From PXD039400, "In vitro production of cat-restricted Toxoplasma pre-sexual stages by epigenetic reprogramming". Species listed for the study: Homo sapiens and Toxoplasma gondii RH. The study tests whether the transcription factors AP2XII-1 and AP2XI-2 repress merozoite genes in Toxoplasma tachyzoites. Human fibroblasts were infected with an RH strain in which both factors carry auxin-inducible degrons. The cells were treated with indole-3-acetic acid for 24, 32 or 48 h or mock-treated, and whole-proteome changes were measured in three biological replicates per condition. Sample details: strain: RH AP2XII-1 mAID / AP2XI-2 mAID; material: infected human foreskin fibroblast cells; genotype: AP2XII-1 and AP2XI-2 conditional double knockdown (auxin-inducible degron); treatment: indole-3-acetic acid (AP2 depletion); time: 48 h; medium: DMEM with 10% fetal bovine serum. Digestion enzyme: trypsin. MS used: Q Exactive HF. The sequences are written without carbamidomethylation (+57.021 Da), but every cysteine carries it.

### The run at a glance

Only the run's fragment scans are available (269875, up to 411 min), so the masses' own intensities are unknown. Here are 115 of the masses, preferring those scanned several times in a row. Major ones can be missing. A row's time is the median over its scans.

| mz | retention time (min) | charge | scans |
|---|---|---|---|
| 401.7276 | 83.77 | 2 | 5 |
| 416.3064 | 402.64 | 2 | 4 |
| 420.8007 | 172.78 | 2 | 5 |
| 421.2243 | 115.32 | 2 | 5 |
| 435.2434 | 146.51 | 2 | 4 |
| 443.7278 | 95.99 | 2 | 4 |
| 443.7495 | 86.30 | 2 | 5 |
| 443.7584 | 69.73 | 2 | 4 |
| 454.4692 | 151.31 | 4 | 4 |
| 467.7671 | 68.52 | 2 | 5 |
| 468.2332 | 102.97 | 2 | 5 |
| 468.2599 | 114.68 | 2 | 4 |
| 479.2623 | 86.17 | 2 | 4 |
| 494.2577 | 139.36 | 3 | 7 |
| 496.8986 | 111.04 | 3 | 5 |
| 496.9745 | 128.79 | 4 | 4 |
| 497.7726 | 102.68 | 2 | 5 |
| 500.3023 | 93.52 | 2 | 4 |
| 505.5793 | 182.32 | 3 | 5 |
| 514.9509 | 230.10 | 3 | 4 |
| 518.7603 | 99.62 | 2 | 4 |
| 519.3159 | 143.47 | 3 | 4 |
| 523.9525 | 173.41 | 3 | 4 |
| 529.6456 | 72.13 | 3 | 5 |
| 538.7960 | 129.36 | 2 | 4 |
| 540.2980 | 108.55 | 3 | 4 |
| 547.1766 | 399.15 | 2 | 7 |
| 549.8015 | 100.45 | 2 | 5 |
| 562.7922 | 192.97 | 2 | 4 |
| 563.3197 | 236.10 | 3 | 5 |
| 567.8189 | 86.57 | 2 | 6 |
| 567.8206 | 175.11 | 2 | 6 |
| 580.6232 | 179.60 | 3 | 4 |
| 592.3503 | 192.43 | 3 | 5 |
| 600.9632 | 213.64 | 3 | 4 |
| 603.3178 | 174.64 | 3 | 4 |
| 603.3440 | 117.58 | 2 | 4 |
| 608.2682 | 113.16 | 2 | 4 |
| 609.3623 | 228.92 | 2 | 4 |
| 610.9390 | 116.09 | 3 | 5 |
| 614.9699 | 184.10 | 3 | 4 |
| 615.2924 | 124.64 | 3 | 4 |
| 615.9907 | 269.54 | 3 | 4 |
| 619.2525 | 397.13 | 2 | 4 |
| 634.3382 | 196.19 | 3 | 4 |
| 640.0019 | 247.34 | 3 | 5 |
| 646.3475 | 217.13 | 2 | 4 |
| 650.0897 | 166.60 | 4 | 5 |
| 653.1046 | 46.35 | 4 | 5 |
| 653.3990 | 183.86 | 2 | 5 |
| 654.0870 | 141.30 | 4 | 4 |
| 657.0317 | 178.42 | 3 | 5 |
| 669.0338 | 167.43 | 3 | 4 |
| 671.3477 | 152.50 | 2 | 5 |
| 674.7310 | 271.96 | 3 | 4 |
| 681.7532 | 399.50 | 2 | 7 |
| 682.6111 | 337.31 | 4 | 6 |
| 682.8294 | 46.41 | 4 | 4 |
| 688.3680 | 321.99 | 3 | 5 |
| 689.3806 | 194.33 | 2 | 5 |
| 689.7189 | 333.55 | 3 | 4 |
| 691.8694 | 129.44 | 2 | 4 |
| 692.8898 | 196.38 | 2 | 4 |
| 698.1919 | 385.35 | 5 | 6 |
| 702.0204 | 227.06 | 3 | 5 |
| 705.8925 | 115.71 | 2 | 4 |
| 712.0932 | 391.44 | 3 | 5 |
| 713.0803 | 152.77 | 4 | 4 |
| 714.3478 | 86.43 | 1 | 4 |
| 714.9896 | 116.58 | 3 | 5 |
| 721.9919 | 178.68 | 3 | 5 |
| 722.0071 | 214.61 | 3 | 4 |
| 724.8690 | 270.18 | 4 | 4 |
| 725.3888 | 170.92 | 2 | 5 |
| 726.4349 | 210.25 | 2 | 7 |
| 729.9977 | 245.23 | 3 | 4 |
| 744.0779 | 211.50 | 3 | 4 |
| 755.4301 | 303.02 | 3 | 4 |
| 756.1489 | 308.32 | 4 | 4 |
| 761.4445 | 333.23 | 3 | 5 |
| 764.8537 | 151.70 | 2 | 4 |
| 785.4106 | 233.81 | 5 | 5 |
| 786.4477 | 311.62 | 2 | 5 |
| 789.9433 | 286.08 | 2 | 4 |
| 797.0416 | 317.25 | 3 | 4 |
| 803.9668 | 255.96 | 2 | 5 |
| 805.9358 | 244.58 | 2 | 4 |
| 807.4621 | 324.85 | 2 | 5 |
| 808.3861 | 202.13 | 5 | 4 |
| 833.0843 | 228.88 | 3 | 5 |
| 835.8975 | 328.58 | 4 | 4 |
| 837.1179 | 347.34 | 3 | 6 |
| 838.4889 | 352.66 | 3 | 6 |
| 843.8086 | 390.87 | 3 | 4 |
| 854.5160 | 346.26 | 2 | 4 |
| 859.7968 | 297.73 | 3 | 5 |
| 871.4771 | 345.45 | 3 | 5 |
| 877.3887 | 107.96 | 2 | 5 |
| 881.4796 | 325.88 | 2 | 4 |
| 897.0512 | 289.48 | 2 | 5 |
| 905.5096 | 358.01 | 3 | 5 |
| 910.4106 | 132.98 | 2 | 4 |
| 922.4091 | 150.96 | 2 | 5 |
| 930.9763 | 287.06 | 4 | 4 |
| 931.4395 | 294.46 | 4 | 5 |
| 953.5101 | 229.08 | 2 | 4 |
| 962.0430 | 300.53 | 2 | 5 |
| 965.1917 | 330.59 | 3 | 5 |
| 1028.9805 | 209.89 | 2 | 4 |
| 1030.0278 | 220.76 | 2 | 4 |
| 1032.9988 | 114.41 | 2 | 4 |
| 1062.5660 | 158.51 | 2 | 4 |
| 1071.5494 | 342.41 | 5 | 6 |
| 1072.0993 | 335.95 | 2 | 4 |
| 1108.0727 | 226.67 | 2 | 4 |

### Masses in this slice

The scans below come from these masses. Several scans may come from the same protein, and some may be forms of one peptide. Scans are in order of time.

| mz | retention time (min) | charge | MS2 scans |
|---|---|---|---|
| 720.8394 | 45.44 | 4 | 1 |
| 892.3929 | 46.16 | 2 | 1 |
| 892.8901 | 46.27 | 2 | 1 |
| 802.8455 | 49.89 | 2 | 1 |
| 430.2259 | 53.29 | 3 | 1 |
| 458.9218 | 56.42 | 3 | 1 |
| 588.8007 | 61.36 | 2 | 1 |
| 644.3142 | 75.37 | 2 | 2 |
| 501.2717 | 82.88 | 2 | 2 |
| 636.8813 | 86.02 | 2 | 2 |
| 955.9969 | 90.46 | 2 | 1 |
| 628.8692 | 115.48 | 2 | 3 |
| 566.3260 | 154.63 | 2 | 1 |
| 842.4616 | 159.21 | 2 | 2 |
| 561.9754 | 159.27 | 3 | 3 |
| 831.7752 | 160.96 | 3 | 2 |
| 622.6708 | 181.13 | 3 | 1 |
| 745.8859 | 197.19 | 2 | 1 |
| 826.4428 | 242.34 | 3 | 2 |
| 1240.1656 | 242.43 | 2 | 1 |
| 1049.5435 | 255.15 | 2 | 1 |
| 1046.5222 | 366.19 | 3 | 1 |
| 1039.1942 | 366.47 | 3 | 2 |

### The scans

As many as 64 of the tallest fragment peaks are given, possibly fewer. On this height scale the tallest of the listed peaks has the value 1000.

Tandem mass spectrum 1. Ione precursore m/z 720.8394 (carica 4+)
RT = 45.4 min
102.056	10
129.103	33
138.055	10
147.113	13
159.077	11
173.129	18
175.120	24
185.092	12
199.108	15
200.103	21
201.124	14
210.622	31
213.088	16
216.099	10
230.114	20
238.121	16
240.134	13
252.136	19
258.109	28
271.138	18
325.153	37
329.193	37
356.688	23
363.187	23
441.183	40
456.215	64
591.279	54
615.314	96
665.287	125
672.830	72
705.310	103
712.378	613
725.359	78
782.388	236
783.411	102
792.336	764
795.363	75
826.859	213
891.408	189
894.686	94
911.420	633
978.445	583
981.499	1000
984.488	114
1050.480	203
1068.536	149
Fragment matches: y1 175.120 | y5 615.314 | y6 712.378 | y6 2+ 356.688 | y7 783.411 | y9 981.499 | y10 1068.536 | b7 795.363 | b15 2+ 792.336 | b16-H2O 2+ 826.859 | int SA 159.077 | int PS 185.092 | int TP 199.108 | int ASA 230.114 | Imm-E 102.056
Candidate peptides:
* SRVEHADESSETPSASAASPTAPPQSQR: high
From: Transmembrane protein (TGRH88_002160, A0A7J6KFK0, Toxoplasma gondii)

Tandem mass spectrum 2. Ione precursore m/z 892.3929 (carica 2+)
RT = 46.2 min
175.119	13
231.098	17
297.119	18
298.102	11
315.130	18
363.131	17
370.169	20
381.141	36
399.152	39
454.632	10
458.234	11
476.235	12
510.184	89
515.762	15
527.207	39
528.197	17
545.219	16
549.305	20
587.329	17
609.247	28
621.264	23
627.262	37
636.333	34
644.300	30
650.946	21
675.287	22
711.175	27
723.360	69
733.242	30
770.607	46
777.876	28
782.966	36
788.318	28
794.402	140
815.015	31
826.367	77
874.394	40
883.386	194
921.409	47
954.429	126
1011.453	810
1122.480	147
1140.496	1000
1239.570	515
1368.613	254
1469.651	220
Fragment matches: y1 175.119 | y5 549.305 | y6 636.333 | y7 723.360 | y8 794.402 | y9 954.429 | y10 1011.453 | y11 1140.496 | y12 1239.570 | y13 1368.613 | y14 1469.651 | b3 315.130 | b5 545.219 | b6 644.300 | y11-H2O 1122.480 | b3-H2O 297.119 | b3-NH3 298.102 | b4-NH3 399.152 | b5-H2O 527.207 | b5-NH3 528.197 | b6-NH3 627.262 | precursor-H2O 2+ 883.386 | int ET 231.098
Candidate peptides:
* QGETEVEGCASSTSSVR: very high
From: Tetratricopeptide repeat-containing protein (TGRH88_024060, A0A7J6KA65, Toxoplasma gondii)

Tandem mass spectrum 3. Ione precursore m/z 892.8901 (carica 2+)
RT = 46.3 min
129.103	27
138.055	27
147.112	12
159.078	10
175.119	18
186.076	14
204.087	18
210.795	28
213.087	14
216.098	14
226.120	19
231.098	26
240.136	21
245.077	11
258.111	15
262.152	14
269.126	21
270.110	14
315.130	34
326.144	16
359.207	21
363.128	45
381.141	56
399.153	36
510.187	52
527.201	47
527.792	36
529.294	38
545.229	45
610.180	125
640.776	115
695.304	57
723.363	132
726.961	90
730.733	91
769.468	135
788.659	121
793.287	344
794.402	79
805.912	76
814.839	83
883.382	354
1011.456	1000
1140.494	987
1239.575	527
Fragment matches: y1 175.119 | y7 723.363 | y8 794.402 | y10 1011.456 | y11 1140.494 | y12 1239.575 | b3 315.130 | b4-NH3 399.153 | precursor-H2O 2+ 883.382 | int AS 159.078 | int ET-H2O 213.087 | int ET 231.098
Candidate peptides:
* QGETEVEGCASSTSSVR as its M+1 isotope: high
From: Tetratricopeptide repeat-containing protein (TGRH88_024060, A0A7J6KA65, Toxoplasma gondii)

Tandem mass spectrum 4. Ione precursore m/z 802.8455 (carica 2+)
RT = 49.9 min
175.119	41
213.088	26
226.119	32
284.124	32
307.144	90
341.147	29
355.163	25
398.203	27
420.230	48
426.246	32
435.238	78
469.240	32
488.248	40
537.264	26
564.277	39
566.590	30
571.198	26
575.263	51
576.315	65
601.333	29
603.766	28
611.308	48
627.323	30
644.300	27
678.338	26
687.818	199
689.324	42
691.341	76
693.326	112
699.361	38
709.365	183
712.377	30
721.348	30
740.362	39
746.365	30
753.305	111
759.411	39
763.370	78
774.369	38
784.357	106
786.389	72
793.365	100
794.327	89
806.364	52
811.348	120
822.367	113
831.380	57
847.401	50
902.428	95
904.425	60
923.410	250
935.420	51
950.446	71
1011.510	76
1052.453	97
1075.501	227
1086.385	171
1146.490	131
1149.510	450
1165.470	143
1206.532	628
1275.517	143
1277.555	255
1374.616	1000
Fragment matches: y2 307.144 | y3 420.230 | y5 576.315 | y6 691.341 | y7 806.364 | y8 935.420 | y10 1165.470 | y13 2+ 753.305 | b10 1086.385 | y11-H2O 1275.517 | precursor-NH3 2+ 794.327
Candidate peptides:
* VPDQDDEDDGVICK: very high
From: Tetratricopeptide repeat-containing protein (TGRH88_024060, A0A7J6KA65, Toxoplasma gondii)
Probably mixed in: EAQEDEADDIPTDR (2+), giving y1 175.119 | y4 488.248 | y5 601.333 | y7 831.380 | y10 1146.490

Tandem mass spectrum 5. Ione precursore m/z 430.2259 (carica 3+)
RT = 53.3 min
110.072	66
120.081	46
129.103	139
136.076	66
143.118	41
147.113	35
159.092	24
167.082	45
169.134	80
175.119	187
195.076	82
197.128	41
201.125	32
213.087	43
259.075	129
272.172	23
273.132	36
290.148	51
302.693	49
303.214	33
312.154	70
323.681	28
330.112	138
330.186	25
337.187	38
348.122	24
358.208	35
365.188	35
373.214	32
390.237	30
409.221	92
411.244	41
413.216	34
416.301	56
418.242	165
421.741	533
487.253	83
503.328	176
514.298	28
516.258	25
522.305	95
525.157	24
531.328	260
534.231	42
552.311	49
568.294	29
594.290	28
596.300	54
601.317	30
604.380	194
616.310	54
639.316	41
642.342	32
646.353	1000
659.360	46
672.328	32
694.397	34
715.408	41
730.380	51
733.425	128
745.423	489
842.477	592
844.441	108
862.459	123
Fragment matches: y1 175.119 | y2 290.148 | y3 418.242 | y4 531.328 | y5 646.353 | y5 2+ 323.681 | y6 745.423 | y6 2+ 373.214 | y7 842.477 | y7 2+ 421.741 | b3 348.122 | y4-NH3 514.298 | b2-CH4SO 213.087 | b2-H2O 259.075 | b3-H2O 330.112 | int VP-CO 169.134 | int VP 197.128 | int PVD 312.154
Candidate peptides:
* EM[+15.9949]AVPVDLKDR: very high
From: T-complex protein 1 subunit delta (TGRH88_078930, A0A7J6K5G8, Toxoplasma gondii)
Probably mixed in: NWEEETSLKR (3+), giving y2 303.214 | y3 416.301 | y4 503.328 | y5 604.380 | y6 733.425

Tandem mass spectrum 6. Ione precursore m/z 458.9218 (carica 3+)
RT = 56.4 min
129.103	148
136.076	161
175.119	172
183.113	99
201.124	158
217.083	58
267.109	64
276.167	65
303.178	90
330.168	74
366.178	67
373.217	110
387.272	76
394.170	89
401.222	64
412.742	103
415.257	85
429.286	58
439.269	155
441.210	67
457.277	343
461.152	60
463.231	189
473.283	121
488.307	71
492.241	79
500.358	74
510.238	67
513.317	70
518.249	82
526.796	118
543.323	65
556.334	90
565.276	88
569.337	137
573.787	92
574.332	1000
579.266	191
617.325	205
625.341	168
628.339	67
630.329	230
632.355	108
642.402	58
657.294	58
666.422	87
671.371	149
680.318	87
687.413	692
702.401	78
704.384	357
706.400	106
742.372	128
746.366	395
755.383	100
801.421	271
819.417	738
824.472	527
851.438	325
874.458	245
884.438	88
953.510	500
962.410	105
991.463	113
Fragment matches: y4 488.307 | y6 704.384 | y7 819.417 | b5 457.277 | b7 671.371 | y1-H2O 129.103 | b5-H2O 439.269
Candidate peptides:
* KLGGTVDESELVK: high
From: T-complex protein 1 subunit delta (TGRH88_078930, A0A7J6K5G8, Toxoplasma gondii)

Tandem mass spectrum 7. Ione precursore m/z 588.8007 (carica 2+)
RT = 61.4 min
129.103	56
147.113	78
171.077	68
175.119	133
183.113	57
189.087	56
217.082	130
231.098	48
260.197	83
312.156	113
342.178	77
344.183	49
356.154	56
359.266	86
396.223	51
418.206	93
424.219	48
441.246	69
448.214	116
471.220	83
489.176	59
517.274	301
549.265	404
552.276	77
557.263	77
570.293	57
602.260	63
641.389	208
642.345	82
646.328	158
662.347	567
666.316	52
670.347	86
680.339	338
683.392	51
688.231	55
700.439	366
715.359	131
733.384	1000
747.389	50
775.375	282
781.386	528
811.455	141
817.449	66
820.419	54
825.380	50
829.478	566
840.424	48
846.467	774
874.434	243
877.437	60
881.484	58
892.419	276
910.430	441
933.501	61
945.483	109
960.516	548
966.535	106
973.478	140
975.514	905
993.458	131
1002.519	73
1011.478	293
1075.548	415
Fragment matches: y1 147.113 | y2 260.197 | y3 359.266 | y6 700.439 | y7 829.478 | y8 960.516 | y9 1075.548 | b2 217.082 | y1-H2O 129.103 | b6-NH3 688.231 | a2 189.087 | int NNI 342.178 | int NNIV 441.246 | int ENNI 471.220 | int MENN 489.176
Candidate peptides:
* TDMENNIVIK: very high
From: T-complex protein 1 subunit delta (TGRH88_078930, A0A7J6K5G8, Toxoplasma gondii)

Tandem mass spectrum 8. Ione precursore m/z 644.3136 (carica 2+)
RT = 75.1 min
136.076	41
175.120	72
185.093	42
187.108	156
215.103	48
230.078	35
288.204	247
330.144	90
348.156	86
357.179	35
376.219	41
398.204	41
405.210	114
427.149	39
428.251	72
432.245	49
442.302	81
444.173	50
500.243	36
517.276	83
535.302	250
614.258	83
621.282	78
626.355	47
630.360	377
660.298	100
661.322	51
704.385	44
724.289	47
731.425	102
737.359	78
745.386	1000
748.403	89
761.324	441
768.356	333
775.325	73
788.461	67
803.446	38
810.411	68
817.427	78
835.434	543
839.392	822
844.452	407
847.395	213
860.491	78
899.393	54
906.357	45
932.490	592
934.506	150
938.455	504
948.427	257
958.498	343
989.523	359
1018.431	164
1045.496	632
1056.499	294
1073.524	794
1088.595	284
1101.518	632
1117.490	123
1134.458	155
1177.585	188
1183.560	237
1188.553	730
Fragment matches: y1 175.120 | y2 288.204 | y4 517.276 | y5 630.360 | y6 745.386 | y7 844.452 | y8 958.498 | y9 1073.524 | b2 215.103 | b4 444.173 | y4-NH3 500.243 | y9-NH3 1056.499 | b4-NH3 427.149 | a2 187.108
Candidate peptides:
* DVDNVDLNDIR: very high
From: T-complex protein 1 subunit delta (TGRH88_078930, A0A7J6K5G8, Toxoplasma gondii)

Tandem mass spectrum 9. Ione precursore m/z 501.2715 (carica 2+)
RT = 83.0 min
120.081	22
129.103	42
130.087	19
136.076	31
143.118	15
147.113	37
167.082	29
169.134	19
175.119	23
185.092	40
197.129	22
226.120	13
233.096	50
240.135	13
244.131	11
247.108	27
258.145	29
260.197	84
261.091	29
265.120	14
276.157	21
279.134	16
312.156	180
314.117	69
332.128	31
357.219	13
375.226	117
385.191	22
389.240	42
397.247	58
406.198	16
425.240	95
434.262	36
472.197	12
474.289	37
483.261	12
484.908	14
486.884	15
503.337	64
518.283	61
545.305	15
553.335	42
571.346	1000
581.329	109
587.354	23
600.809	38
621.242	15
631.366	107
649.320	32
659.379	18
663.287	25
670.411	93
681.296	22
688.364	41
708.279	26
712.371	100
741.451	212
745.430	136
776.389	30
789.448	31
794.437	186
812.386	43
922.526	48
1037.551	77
Fragment matches: y1 147.113 | y2 260.197 | y3 375.226 | y4 474.289 | y5 571.346 | y6 670.411 | y7 741.451 | b2 261.091 | b3 332.128 | y1-H2O 129.103 | y1-NH3 130.087 | y5-H2O 553.335 | b3-H2O 314.117 | a2 233.096 | int VP-CO 169.134 | int VP 197.129 | int PVD 312.156 | int PVDL 425.240
Candidate peptides:
* EMAVPVDLK: very high
From: T-complex protein 1 subunit delta (TGRH88_078930, A0A7J6K5G8, Toxoplasma gondii)

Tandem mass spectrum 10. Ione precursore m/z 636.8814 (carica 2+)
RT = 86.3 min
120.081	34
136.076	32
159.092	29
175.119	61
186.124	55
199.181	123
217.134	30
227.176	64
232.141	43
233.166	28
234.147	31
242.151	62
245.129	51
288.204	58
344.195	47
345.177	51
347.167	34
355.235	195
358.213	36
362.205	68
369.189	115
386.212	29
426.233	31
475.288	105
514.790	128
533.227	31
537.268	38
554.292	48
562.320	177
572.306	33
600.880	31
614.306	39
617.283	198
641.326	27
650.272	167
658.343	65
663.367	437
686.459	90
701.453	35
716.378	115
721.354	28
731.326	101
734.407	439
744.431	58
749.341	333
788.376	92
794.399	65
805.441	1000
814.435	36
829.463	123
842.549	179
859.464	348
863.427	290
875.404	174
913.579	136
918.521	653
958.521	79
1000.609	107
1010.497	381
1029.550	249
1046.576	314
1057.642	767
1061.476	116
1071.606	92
Fragment matches: y2 234.147 | y3 362.205 | y4 475.288 | y5 562.320 | y6 663.367 | y7 734.407 | y8 805.441 | y9 918.521 | y10 1046.576 | b2 227.176 | b3 355.235 | y3-H2O 344.195 | y3-NH3 345.177 | y10-NH3 1029.550 | y10-H2O 2+ 514.790 | a2 199.181 | int IQ 242.151
Candidate peptides:
* LIQIAATSLQSK: very high
From: T-complex protein 1 subunit delta (TGRH88_078930, A0A7J6K5G8, Toxoplasma gondii)

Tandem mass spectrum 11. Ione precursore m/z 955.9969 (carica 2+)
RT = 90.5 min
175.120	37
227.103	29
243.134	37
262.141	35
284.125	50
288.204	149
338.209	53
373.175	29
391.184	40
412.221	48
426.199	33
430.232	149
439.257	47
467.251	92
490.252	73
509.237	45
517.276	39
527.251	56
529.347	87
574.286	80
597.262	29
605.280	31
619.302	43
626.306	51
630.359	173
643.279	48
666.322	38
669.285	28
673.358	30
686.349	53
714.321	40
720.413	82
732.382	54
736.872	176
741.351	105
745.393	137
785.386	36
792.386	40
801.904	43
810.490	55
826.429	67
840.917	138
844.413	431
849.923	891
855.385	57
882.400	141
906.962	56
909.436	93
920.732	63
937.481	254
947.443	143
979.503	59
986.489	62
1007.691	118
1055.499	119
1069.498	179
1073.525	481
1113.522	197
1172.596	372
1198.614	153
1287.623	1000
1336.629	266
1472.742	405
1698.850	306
Relative to scan 8, the neutral mass is about 623.37 Da heavier. The peaks in common include scan 8's y1, y2, y4, y5, y6 and y9.
Fragment matches: y1 175.120 | y2 288.204 | y4 517.276 | y5 630.359 | y6 745.393 | y9 1073.525 | y10 1172.596 | y11 1287.623 | y13 1472.742 | y13 2+ 736.872 | y15 1698.850 | y15 2+ 849.923 | b4 439.257 | y14-H2O 2+ 792.386 | y15-H2O 2+ 840.917 | int PE 227.103 | int PEG 284.125 | int PEGK 412.221 | int PEGKD 527.251
Candidate peptides:
* VLPEGKDVDNVDLNDIR: very high
From: T-complex protein 1 subunit delta (TGRH88_078930, A0A7J6K5G8, Toxoplasma gondii)

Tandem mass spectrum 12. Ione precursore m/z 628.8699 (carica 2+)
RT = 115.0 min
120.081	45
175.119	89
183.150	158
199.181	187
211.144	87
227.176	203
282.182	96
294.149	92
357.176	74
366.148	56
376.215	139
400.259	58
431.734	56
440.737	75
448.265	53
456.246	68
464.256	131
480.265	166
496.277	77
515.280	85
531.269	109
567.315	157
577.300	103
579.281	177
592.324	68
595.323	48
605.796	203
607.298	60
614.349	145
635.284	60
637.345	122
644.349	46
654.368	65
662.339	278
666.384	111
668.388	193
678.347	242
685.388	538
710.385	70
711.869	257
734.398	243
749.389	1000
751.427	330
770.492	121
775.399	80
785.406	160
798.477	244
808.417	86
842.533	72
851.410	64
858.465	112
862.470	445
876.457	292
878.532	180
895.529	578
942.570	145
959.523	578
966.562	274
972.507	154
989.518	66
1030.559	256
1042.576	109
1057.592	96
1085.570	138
Fragment matches: y2 294.149 | y4 464.256 | y5 579.281 | y6 678.347 | y7 749.389 | y8 862.470 | y8 2+ 431.734 | y9 959.523 | y9 2+ 480.265 | y10 1030.559 | b2 227.176 | y5-CH4SO 515.280 | y6-CH4SO 614.349 | y7-CH4SO 685.388 | y8-CH4SO 798.477 | y9-CH4SO 895.529 | y9-CH4SO 2+ 448.265 | y10-CH4SO 966.562 | a2 199.181 | int LAP 282.182 | int AVDA 357.176 | int PIAVD 496.277 | int PIAVDA 567.315
Candidate peptides:
* LLAPIAVDAVM[+15.9949]K: very high
From: T-complex protein 1 subunit delta (TGRH88_078930, A0A7J6K5G8, Toxoplasma gondii)

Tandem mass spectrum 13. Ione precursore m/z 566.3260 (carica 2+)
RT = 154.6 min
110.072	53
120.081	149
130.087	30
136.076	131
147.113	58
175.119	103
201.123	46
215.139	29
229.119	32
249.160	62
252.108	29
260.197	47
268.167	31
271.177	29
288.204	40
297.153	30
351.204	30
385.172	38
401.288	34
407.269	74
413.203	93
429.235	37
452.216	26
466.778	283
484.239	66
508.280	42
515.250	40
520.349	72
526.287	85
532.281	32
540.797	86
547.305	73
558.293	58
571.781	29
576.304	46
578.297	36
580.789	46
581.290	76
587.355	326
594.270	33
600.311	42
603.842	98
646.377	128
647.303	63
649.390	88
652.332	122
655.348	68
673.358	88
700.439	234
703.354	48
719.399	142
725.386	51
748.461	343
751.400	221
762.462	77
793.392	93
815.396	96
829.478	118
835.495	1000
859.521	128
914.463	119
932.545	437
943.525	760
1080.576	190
Fragment matches: y1 147.113 | y2 260.197 | y3 407.269 | y4 520.349 | y5 649.390 | y6 748.461 | y7 835.495 | y8 932.545 | y8 2+ 466.778 | b4 297.153 | b8 725.386 | y1-NH3 130.087 | int PSVE 413.203 | int SVEL 429.235 | int PSVEL 526.287 | int PSVELF 673.358 | Imm-F 120.081
Candidate peptides:
* AGAPSVELFLK: very high
From: Tetratricopeptide repeat-containing protein (TGRH88_024060, A0A7J6KA65, Toxoplasma gondii)
Probably mixed in: LYDLNHNEIGELIR (3+), giving y1 175.119 | y2 288.204 | y3 401.288 | y5 587.355 | y6 700.439 | y7 829.478 | y8 943.525 | y9 1080.576

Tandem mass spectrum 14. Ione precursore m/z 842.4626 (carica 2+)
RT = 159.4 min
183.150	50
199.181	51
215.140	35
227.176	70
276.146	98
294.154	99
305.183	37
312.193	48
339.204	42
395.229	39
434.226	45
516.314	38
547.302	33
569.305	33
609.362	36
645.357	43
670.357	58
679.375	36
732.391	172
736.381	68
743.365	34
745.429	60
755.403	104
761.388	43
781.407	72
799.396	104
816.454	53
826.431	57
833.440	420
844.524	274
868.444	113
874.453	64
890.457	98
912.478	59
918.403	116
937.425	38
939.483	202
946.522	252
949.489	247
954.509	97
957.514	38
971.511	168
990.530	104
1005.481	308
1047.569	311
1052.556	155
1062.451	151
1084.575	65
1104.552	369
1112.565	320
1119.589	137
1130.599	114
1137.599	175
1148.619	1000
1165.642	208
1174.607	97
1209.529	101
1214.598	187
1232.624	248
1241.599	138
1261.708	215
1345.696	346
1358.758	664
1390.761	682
Fragment matches: y3 305.183 | y4 434.226 | y5 547.302 | y7 781.407 | y8 868.444 | y9 939.483 | y10 1052.556 | y11 1165.642 | y13 1390.761 | b3 294.154 | b7 745.429 | b10 990.530 | b11 1137.599 | b11 2+ 569.305 | y11-NH3 1148.619 | y14-H2O 2+ 755.403 | b3-H2O 276.146 | b11-H2O 1119.589 | precursor-H2O 2+ 833.440 | int PQL 339.204
Candidate peptides:
* GVHPQLIASSFLEASK: very high
From: T-complex protein 1 subunit delta (TGRH88_078930, A0A7J6K5G8, Toxoplasma gondii)

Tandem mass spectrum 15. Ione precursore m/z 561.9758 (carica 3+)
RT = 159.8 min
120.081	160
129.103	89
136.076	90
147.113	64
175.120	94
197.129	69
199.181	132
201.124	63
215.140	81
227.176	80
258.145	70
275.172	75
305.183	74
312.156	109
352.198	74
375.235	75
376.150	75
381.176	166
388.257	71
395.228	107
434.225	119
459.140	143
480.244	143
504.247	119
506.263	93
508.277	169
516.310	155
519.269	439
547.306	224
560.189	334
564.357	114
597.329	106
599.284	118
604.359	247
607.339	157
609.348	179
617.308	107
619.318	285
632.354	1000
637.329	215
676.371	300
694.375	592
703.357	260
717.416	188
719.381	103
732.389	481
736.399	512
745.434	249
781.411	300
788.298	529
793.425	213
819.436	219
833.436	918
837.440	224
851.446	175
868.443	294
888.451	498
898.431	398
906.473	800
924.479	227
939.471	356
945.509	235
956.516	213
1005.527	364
The same neutral mass as scan 14, in a different charge state and at about the same time. The peaks in common include that scan's b7, y3, y4, y5, y7, y8 and y9.
Fragment matches: y1 147.113 | y3 305.183 | y4 434.225 | y5 547.306 | y6 694.375 | y7 781.411 | y8 868.443 | y9 939.471 | b5 519.269 | b6 632.354 | b7 745.434 | y6-H2O 676.371 | a2 129.103 | a6 604.359 | Imm-F 120.081
Candidate peptides:
* GVHPQLIASSFLEASK: very high
From: T-complex protein 1 subunit delta (TGRH88_078930, A0A7J6K5G8, Toxoplasma gondii)

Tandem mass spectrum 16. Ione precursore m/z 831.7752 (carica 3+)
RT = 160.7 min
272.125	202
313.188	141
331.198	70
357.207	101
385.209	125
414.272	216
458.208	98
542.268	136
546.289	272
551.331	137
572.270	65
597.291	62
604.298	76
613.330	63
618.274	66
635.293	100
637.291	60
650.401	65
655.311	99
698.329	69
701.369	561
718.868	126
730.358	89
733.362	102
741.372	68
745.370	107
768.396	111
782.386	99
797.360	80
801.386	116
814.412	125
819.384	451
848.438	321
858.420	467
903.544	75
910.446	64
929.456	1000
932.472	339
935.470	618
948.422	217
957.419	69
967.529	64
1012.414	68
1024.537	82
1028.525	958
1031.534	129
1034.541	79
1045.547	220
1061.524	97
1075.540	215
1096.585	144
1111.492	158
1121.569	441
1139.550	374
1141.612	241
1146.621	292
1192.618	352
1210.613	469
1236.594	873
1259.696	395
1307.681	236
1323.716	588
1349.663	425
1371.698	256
Fragment matches: y4 414.272 | y5 551.331 | y6 650.401 | y10 1096.585 | y12 1323.716 | b3 272.125 | b4 385.209 | y9-CH4SO 903.544 | y11-H2O 1192.618
Candidate peptides:
* GDVLITNDGATILNEM[+15.9949]AVVHPVAK: high
From: T-complex protein 1 subunit delta (TGRH88_078930, A0A7J6K5G8, Toxoplasma gondii)

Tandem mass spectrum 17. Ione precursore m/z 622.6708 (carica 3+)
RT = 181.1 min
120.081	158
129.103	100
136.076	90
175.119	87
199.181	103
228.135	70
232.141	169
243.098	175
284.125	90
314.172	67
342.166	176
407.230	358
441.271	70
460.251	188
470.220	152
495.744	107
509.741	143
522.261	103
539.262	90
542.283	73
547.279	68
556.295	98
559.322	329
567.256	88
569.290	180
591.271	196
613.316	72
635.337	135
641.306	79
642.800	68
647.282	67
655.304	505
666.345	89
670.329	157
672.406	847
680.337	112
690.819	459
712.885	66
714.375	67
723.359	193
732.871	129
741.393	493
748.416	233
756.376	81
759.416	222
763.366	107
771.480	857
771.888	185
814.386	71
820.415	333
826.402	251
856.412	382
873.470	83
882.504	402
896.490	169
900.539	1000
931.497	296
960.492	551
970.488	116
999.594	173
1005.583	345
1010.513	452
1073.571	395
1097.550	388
Fragment matches: y6 759.416 | y7 873.470 | y8 960.492 | y9 1073.571 | y12 2+ 723.359 | y13 2+ 771.888 | y14 2+ 820.415 | y14 3+ 547.279 | y1-H2O 129.103 | y13-NH3 2+ 763.366 | a2 199.181 | Imm-Y 136.076
Candidate peptides:
* LLPPDAWLSNHYQALK: high
From: Tetratricopeptide repeat-containing protein (TGRH88_024060, A0A7J6KA65, Toxoplasma gondii)

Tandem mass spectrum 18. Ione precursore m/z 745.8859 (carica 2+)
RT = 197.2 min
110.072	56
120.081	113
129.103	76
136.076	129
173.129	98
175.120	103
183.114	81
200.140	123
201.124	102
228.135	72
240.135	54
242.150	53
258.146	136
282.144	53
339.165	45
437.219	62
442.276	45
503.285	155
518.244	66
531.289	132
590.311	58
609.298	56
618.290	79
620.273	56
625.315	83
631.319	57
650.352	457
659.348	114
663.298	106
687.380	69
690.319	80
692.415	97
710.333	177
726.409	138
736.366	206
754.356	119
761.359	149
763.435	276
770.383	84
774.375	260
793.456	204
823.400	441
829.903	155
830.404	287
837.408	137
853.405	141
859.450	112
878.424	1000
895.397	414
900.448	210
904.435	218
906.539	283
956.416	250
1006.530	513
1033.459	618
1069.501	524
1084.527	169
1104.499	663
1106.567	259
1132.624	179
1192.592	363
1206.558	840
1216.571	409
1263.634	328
Fragment matches: y5 503.285 | y6 650.352 | y7 763.435 | y9 1006.530 | y11 1192.592 | y12 1263.634 | b2 228.135 | y1-H2O 129.103 | y2-H2O 258.146 | b3-NH3 282.144 | b4-NH3 339.165 | b7-H2O 710.333 | b8-H2O 823.400 | b11-H2O 1084.527 | a2 200.140 | Imm-F 120.081
Candidate peptides:
* QVAGEGWIFGGLEK: high
From: Tetratricopeptide repeat-containing protein (TGRH88_024060, A0A7J6KA65, Toxoplasma gondii)

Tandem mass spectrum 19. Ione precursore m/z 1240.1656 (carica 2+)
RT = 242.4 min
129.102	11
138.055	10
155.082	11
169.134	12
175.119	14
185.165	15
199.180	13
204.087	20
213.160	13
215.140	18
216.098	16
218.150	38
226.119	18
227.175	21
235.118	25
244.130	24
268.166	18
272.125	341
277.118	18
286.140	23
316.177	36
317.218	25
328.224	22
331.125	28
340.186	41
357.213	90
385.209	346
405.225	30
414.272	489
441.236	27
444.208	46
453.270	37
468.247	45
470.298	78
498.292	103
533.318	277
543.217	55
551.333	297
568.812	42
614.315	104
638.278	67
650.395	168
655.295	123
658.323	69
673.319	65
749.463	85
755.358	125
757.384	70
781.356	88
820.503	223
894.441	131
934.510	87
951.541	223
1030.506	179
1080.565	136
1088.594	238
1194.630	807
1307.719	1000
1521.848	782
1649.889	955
Fragment matches: y2 218.150 | y3 317.218 | y4 414.272 | y5 551.333 | y6 650.395 | y7 749.463 | y8 820.503 | y9 951.541 | y11 1194.630 | y12 1307.719 | y14 1521.848 | y16 1649.889 | b3 272.125 | b4 385.209 | b5 498.292 | y1-H2O 129.102 | y9-NH3 934.510 | a3 244.130 | a4 357.213 | a5 470.298 | int VL-CO 185.165 | int LI-CO 199.180 | int VL 213.160 | int IT 215.140 | int TN 216.098 | int LI 227.175 | int HP 235.118 | int PVA 268.166 | int LIT 328.224 | int TND 331.125 | int HPVA 405.225 | int ITND 444.208
Candidate peptides:
* GDVLITNDGATILNEMAVVHPVAK as its M+2 isotope: very high
From: T-complex protein 1 subunit delta (TGRH88_078930, A0A7J6K5G8, Toxoplasma gondii)

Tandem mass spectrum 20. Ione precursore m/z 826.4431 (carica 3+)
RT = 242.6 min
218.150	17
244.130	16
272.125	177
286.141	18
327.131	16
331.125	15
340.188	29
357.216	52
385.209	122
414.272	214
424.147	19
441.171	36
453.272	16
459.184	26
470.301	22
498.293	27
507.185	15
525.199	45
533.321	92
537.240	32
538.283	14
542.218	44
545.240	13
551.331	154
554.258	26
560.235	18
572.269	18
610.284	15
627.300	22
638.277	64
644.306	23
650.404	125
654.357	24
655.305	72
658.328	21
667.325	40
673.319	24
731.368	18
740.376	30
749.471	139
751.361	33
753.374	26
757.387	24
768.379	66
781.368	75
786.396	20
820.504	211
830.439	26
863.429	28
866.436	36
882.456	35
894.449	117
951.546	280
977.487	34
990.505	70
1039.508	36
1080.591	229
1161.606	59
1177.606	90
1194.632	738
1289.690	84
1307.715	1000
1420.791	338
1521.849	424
Compared with scan 16, this peptide measures about 16.00 Da lighter. The peaks in common include that scan's b3, b4, y4, y5 and y6. Moved by the same mass: that scan's y10 to 1080.591, y12 to 1307.715.
Fragment matches: y2 218.150 | y4 414.272 | y5 551.331 | y6 650.404 | y7 749.471 | y8 820.504 | y9 951.546 | y10 1080.591 | y11 1194.632 | y12 1307.715 | y12 2+ 654.357 | y13 1420.791 | y14 1521.849 | b3 272.125 | b4 385.209 | b5 498.293 | y11-NH3 1177.606 | b11-H2O 1039.508 | a3 244.130 | a4 357.216 | a5 470.301 | int TND 331.125
Candidate peptides:
* GDVLITNDGATILNEMAVVHPVAK: very high
From: T-complex protein 1 subunit delta (TGRH88_078930, A0A7J6K5G8, Toxoplasma gondii)

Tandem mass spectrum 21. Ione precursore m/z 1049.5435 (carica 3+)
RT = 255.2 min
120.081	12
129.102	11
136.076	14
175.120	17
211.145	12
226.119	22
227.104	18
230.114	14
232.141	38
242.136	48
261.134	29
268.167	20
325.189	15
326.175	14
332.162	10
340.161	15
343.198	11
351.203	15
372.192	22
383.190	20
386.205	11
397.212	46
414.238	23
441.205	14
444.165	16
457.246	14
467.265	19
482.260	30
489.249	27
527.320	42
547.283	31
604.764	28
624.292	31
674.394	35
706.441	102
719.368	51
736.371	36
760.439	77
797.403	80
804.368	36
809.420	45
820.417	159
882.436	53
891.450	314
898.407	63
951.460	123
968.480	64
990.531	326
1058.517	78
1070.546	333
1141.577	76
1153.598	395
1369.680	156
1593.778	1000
Fragment matches: y1 175.120 | y2 232.141 | y5 547.283 | y7 719.368 | y8 820.417 | y9 891.450 | y10 990.531 | y11 1153.598 | y15 1593.778 | y15 2+ 797.403 | b4 414.238 | b5 527.320 | b6 674.394 | b3-H2O 268.167 | b4-NH3 397.212 | int PQ 226.119 | int PE 227.104 | int TQ 230.114 | int GVPA 325.189 | int PQN 340.161 | int ITQ 343.198 | int PEVGV 482.260 | Imm-F 120.081 | Imm-Y 136.076
Candidate peptides:
* AITQLFPEVGVPAVEPQNTYVATTASLDGR as its M+2 isotope: high
From: Tetratricopeptide repeat-containing protein (TGRH88_024060, A0A7J6KA65, Toxoplasma gondii)

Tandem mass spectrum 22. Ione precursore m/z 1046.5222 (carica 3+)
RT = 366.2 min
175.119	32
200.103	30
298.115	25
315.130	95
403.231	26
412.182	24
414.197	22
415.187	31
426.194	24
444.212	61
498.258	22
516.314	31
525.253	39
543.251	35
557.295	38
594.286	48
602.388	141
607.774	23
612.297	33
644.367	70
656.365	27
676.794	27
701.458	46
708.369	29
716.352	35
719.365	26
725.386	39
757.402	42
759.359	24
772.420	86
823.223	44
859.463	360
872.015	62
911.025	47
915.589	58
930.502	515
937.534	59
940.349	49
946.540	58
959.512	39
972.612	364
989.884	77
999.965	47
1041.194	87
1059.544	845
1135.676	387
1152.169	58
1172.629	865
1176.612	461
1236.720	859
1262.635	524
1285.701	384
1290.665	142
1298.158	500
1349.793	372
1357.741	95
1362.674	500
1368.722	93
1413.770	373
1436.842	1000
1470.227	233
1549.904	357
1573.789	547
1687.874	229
Fragment matches: y1 175.119 | y3 403.231 | y4 516.314 | y5 644.367 | y7 859.463 | y8 930.502 | y9 1059.544 | y10 1172.629 | y11 1285.701 | y13 1413.770 | y14 1573.789 | y24 2+ 1262.635 | y25 2+ 1298.158 | y26 2+ 1362.674 | b2 200.103 | b3 315.130 | b4 414.197
Candidate peptides:
* AQDVEAGDGTTSVVVLCGALLEASQQLLDR + a sodium ion in place of a proton (+21.982 Da) (site open): high
From: T-complex protein 1 subunit delta (TGRH88_078930, A0A7J6K5G8, Toxoplasma gondii)

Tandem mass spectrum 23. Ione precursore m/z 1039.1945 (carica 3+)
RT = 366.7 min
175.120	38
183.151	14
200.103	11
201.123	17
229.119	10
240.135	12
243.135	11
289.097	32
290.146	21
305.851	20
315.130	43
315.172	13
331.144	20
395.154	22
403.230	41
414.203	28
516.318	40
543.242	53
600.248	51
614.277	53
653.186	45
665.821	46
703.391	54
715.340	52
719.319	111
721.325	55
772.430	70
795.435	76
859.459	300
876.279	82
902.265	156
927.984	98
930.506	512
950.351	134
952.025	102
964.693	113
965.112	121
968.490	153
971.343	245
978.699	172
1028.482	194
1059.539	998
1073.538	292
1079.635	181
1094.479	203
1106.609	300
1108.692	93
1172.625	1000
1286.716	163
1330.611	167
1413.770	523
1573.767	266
Relative to scan 22, this peptide measures about 21.98 Da lighter. Shared peaks include scan 22's y1, y3, y4, y7, y8, y9, y10 and y13.
Fragment matches: y1 175.120 | y2 290.146 | y3 403.230 | y4 516.318 | y6 772.430 | y7 859.459 | y8 930.506 | y9 1059.539 | y10 1172.625 | y13 1413.770 | b2 200.103 | b3 315.130 | b4 414.203 | b5 543.242 | b6 614.277 | b14 1330.611 | int VE-CO 201.123 | int VE 229.119 | int LE 243.135 | int CGA 289.097 | int LCG 331.144
Candidate peptides:
* AQDVEAGDGTTSVVVLCGALLEASQQLLDR: very high
From: T-complex protein 1 subunit delta (TGRH88_078930, A0A7J6K5G8, Toxoplasma gondii)

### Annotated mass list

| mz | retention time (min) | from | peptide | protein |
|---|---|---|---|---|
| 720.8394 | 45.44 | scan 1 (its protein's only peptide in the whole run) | SRVEHADESSETPSASAASPTAPPQSQR | Transmembrane protein (A0A7J6KFK0) (rests on one peptide) |
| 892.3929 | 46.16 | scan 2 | QGETEVEGCASSTSSVR | Tetratricopeptide repeat-containing protein (A0A7J6KA65) |
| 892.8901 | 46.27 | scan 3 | QGETEVEGCASSTSSVR as its M+1 isotope | Tetratricopeptide repeat-containing protein (A0A7J6KA65) |
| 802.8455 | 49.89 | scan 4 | VPDQDDEDDGVICK | Tetratricopeptide repeat-containing protein (A0A7J6KA65) |
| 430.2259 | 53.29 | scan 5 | EM[+15.9949]AVPVDLKDR | T-complex protein 1 subunit delta (A0A7J6K5G8) |
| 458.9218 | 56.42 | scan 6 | KLGGTVDESELVK | T-complex protein 1 subunit delta (A0A7J6K5G8) |
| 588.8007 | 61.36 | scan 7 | TDMENNIVIK | T-complex protein 1 subunit delta (A0A7J6K5G8) |
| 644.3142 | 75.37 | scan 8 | DVDNVDLNDIR | T-complex protein 1 subunit delta (A0A7J6K5G8) |
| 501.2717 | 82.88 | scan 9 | EMAVPVDLK | T-complex protein 1 subunit delta (A0A7J6K5G8) |
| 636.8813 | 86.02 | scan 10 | LIQIAATSLQSK | T-complex protein 1 subunit delta (A0A7J6K5G8) |
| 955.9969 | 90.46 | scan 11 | VLPEGKDVDNVDLNDIR | T-complex protein 1 subunit delta (A0A7J6K5G8) |
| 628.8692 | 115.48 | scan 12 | LLAPIAVDAVM[+15.9949]K | T-complex protein 1 subunit delta (A0A7J6K5G8) |
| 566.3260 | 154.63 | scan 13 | AGAPSVELFLK | Tetratricopeptide repeat-containing protein (A0A7J6KA65) |
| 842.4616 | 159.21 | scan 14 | GVHPQLIASSFLEASK | T-complex protein 1 subunit delta (A0A7J6K5G8) |
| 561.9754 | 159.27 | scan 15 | GVHPQLIASSFLEASK | T-complex protein 1 subunit delta (A0A7J6K5G8) |
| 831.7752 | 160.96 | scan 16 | GDVLITNDGATILNEM[+15.9949]AVVHPVAK | T-complex protein 1 subunit delta (A0A7J6K5G8) |
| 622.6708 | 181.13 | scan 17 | LLPPDAWLSNHYQALK | Tetratricopeptide repeat-containing protein (A0A7J6KA65) |
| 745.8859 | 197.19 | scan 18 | QVAGEGWIFGGLEK | Tetratricopeptide repeat-containing protein (A0A7J6KA65) |
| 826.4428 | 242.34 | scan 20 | GDVLITNDGATILNEMAVVHPVAK | T-complex protein 1 subunit delta (A0A7J6K5G8) |
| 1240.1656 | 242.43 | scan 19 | GDVLITNDGATILNEMAVVHPVAK as its M+2 isotope | T-complex protein 1 subunit delta (A0A7J6K5G8) |
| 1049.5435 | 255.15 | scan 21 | AITQLFPEVGVPAVEPQNTYVATTASLDGR as its M+2 isotope | Tetratricopeptide repeat-containing protein (A0A7J6KA65) |
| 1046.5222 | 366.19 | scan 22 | AQDVEAGDGTTSVVVLCGALLEASQQLLDR + a sodium ion in place of a proton (+21.982 Da) (site open) | T-complex protein 1 subunit delta (A0A7J6K5G8) |
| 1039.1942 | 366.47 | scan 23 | AQDVEAGDGTTSVVVLCGALLEASQQLLDR | T-complex protein 1 subunit delta (A0A7J6K5G8) |

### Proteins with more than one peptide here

- Scans 2, 3, 4, 13, 17, 18 and 21: 6 peptides of Tetratricopeptide repeat-containing protein (TGRH88_024060, A0A7J6KA65, Toxoplasma gondii). These scans cover residues 4032-4048, 4304-4319, 4411-4424, 4602-4631, 4704-4717 and 4800-4810 of its 4975 residues.
- Scans 5, 6, 7, 8, 9, 10, 11, 12, 14, 15, 16, 19, 20, 22 and 23: 11 peptides of T-complex protein 1 subunit delta (TGRH88_078930, A0A7J6K5G8, Toxoplasma gondii). These scans cover residues 66-89, 97-142, 150-160, 163-174, 182-210, 214-226 and 262-271 of its 542 residues.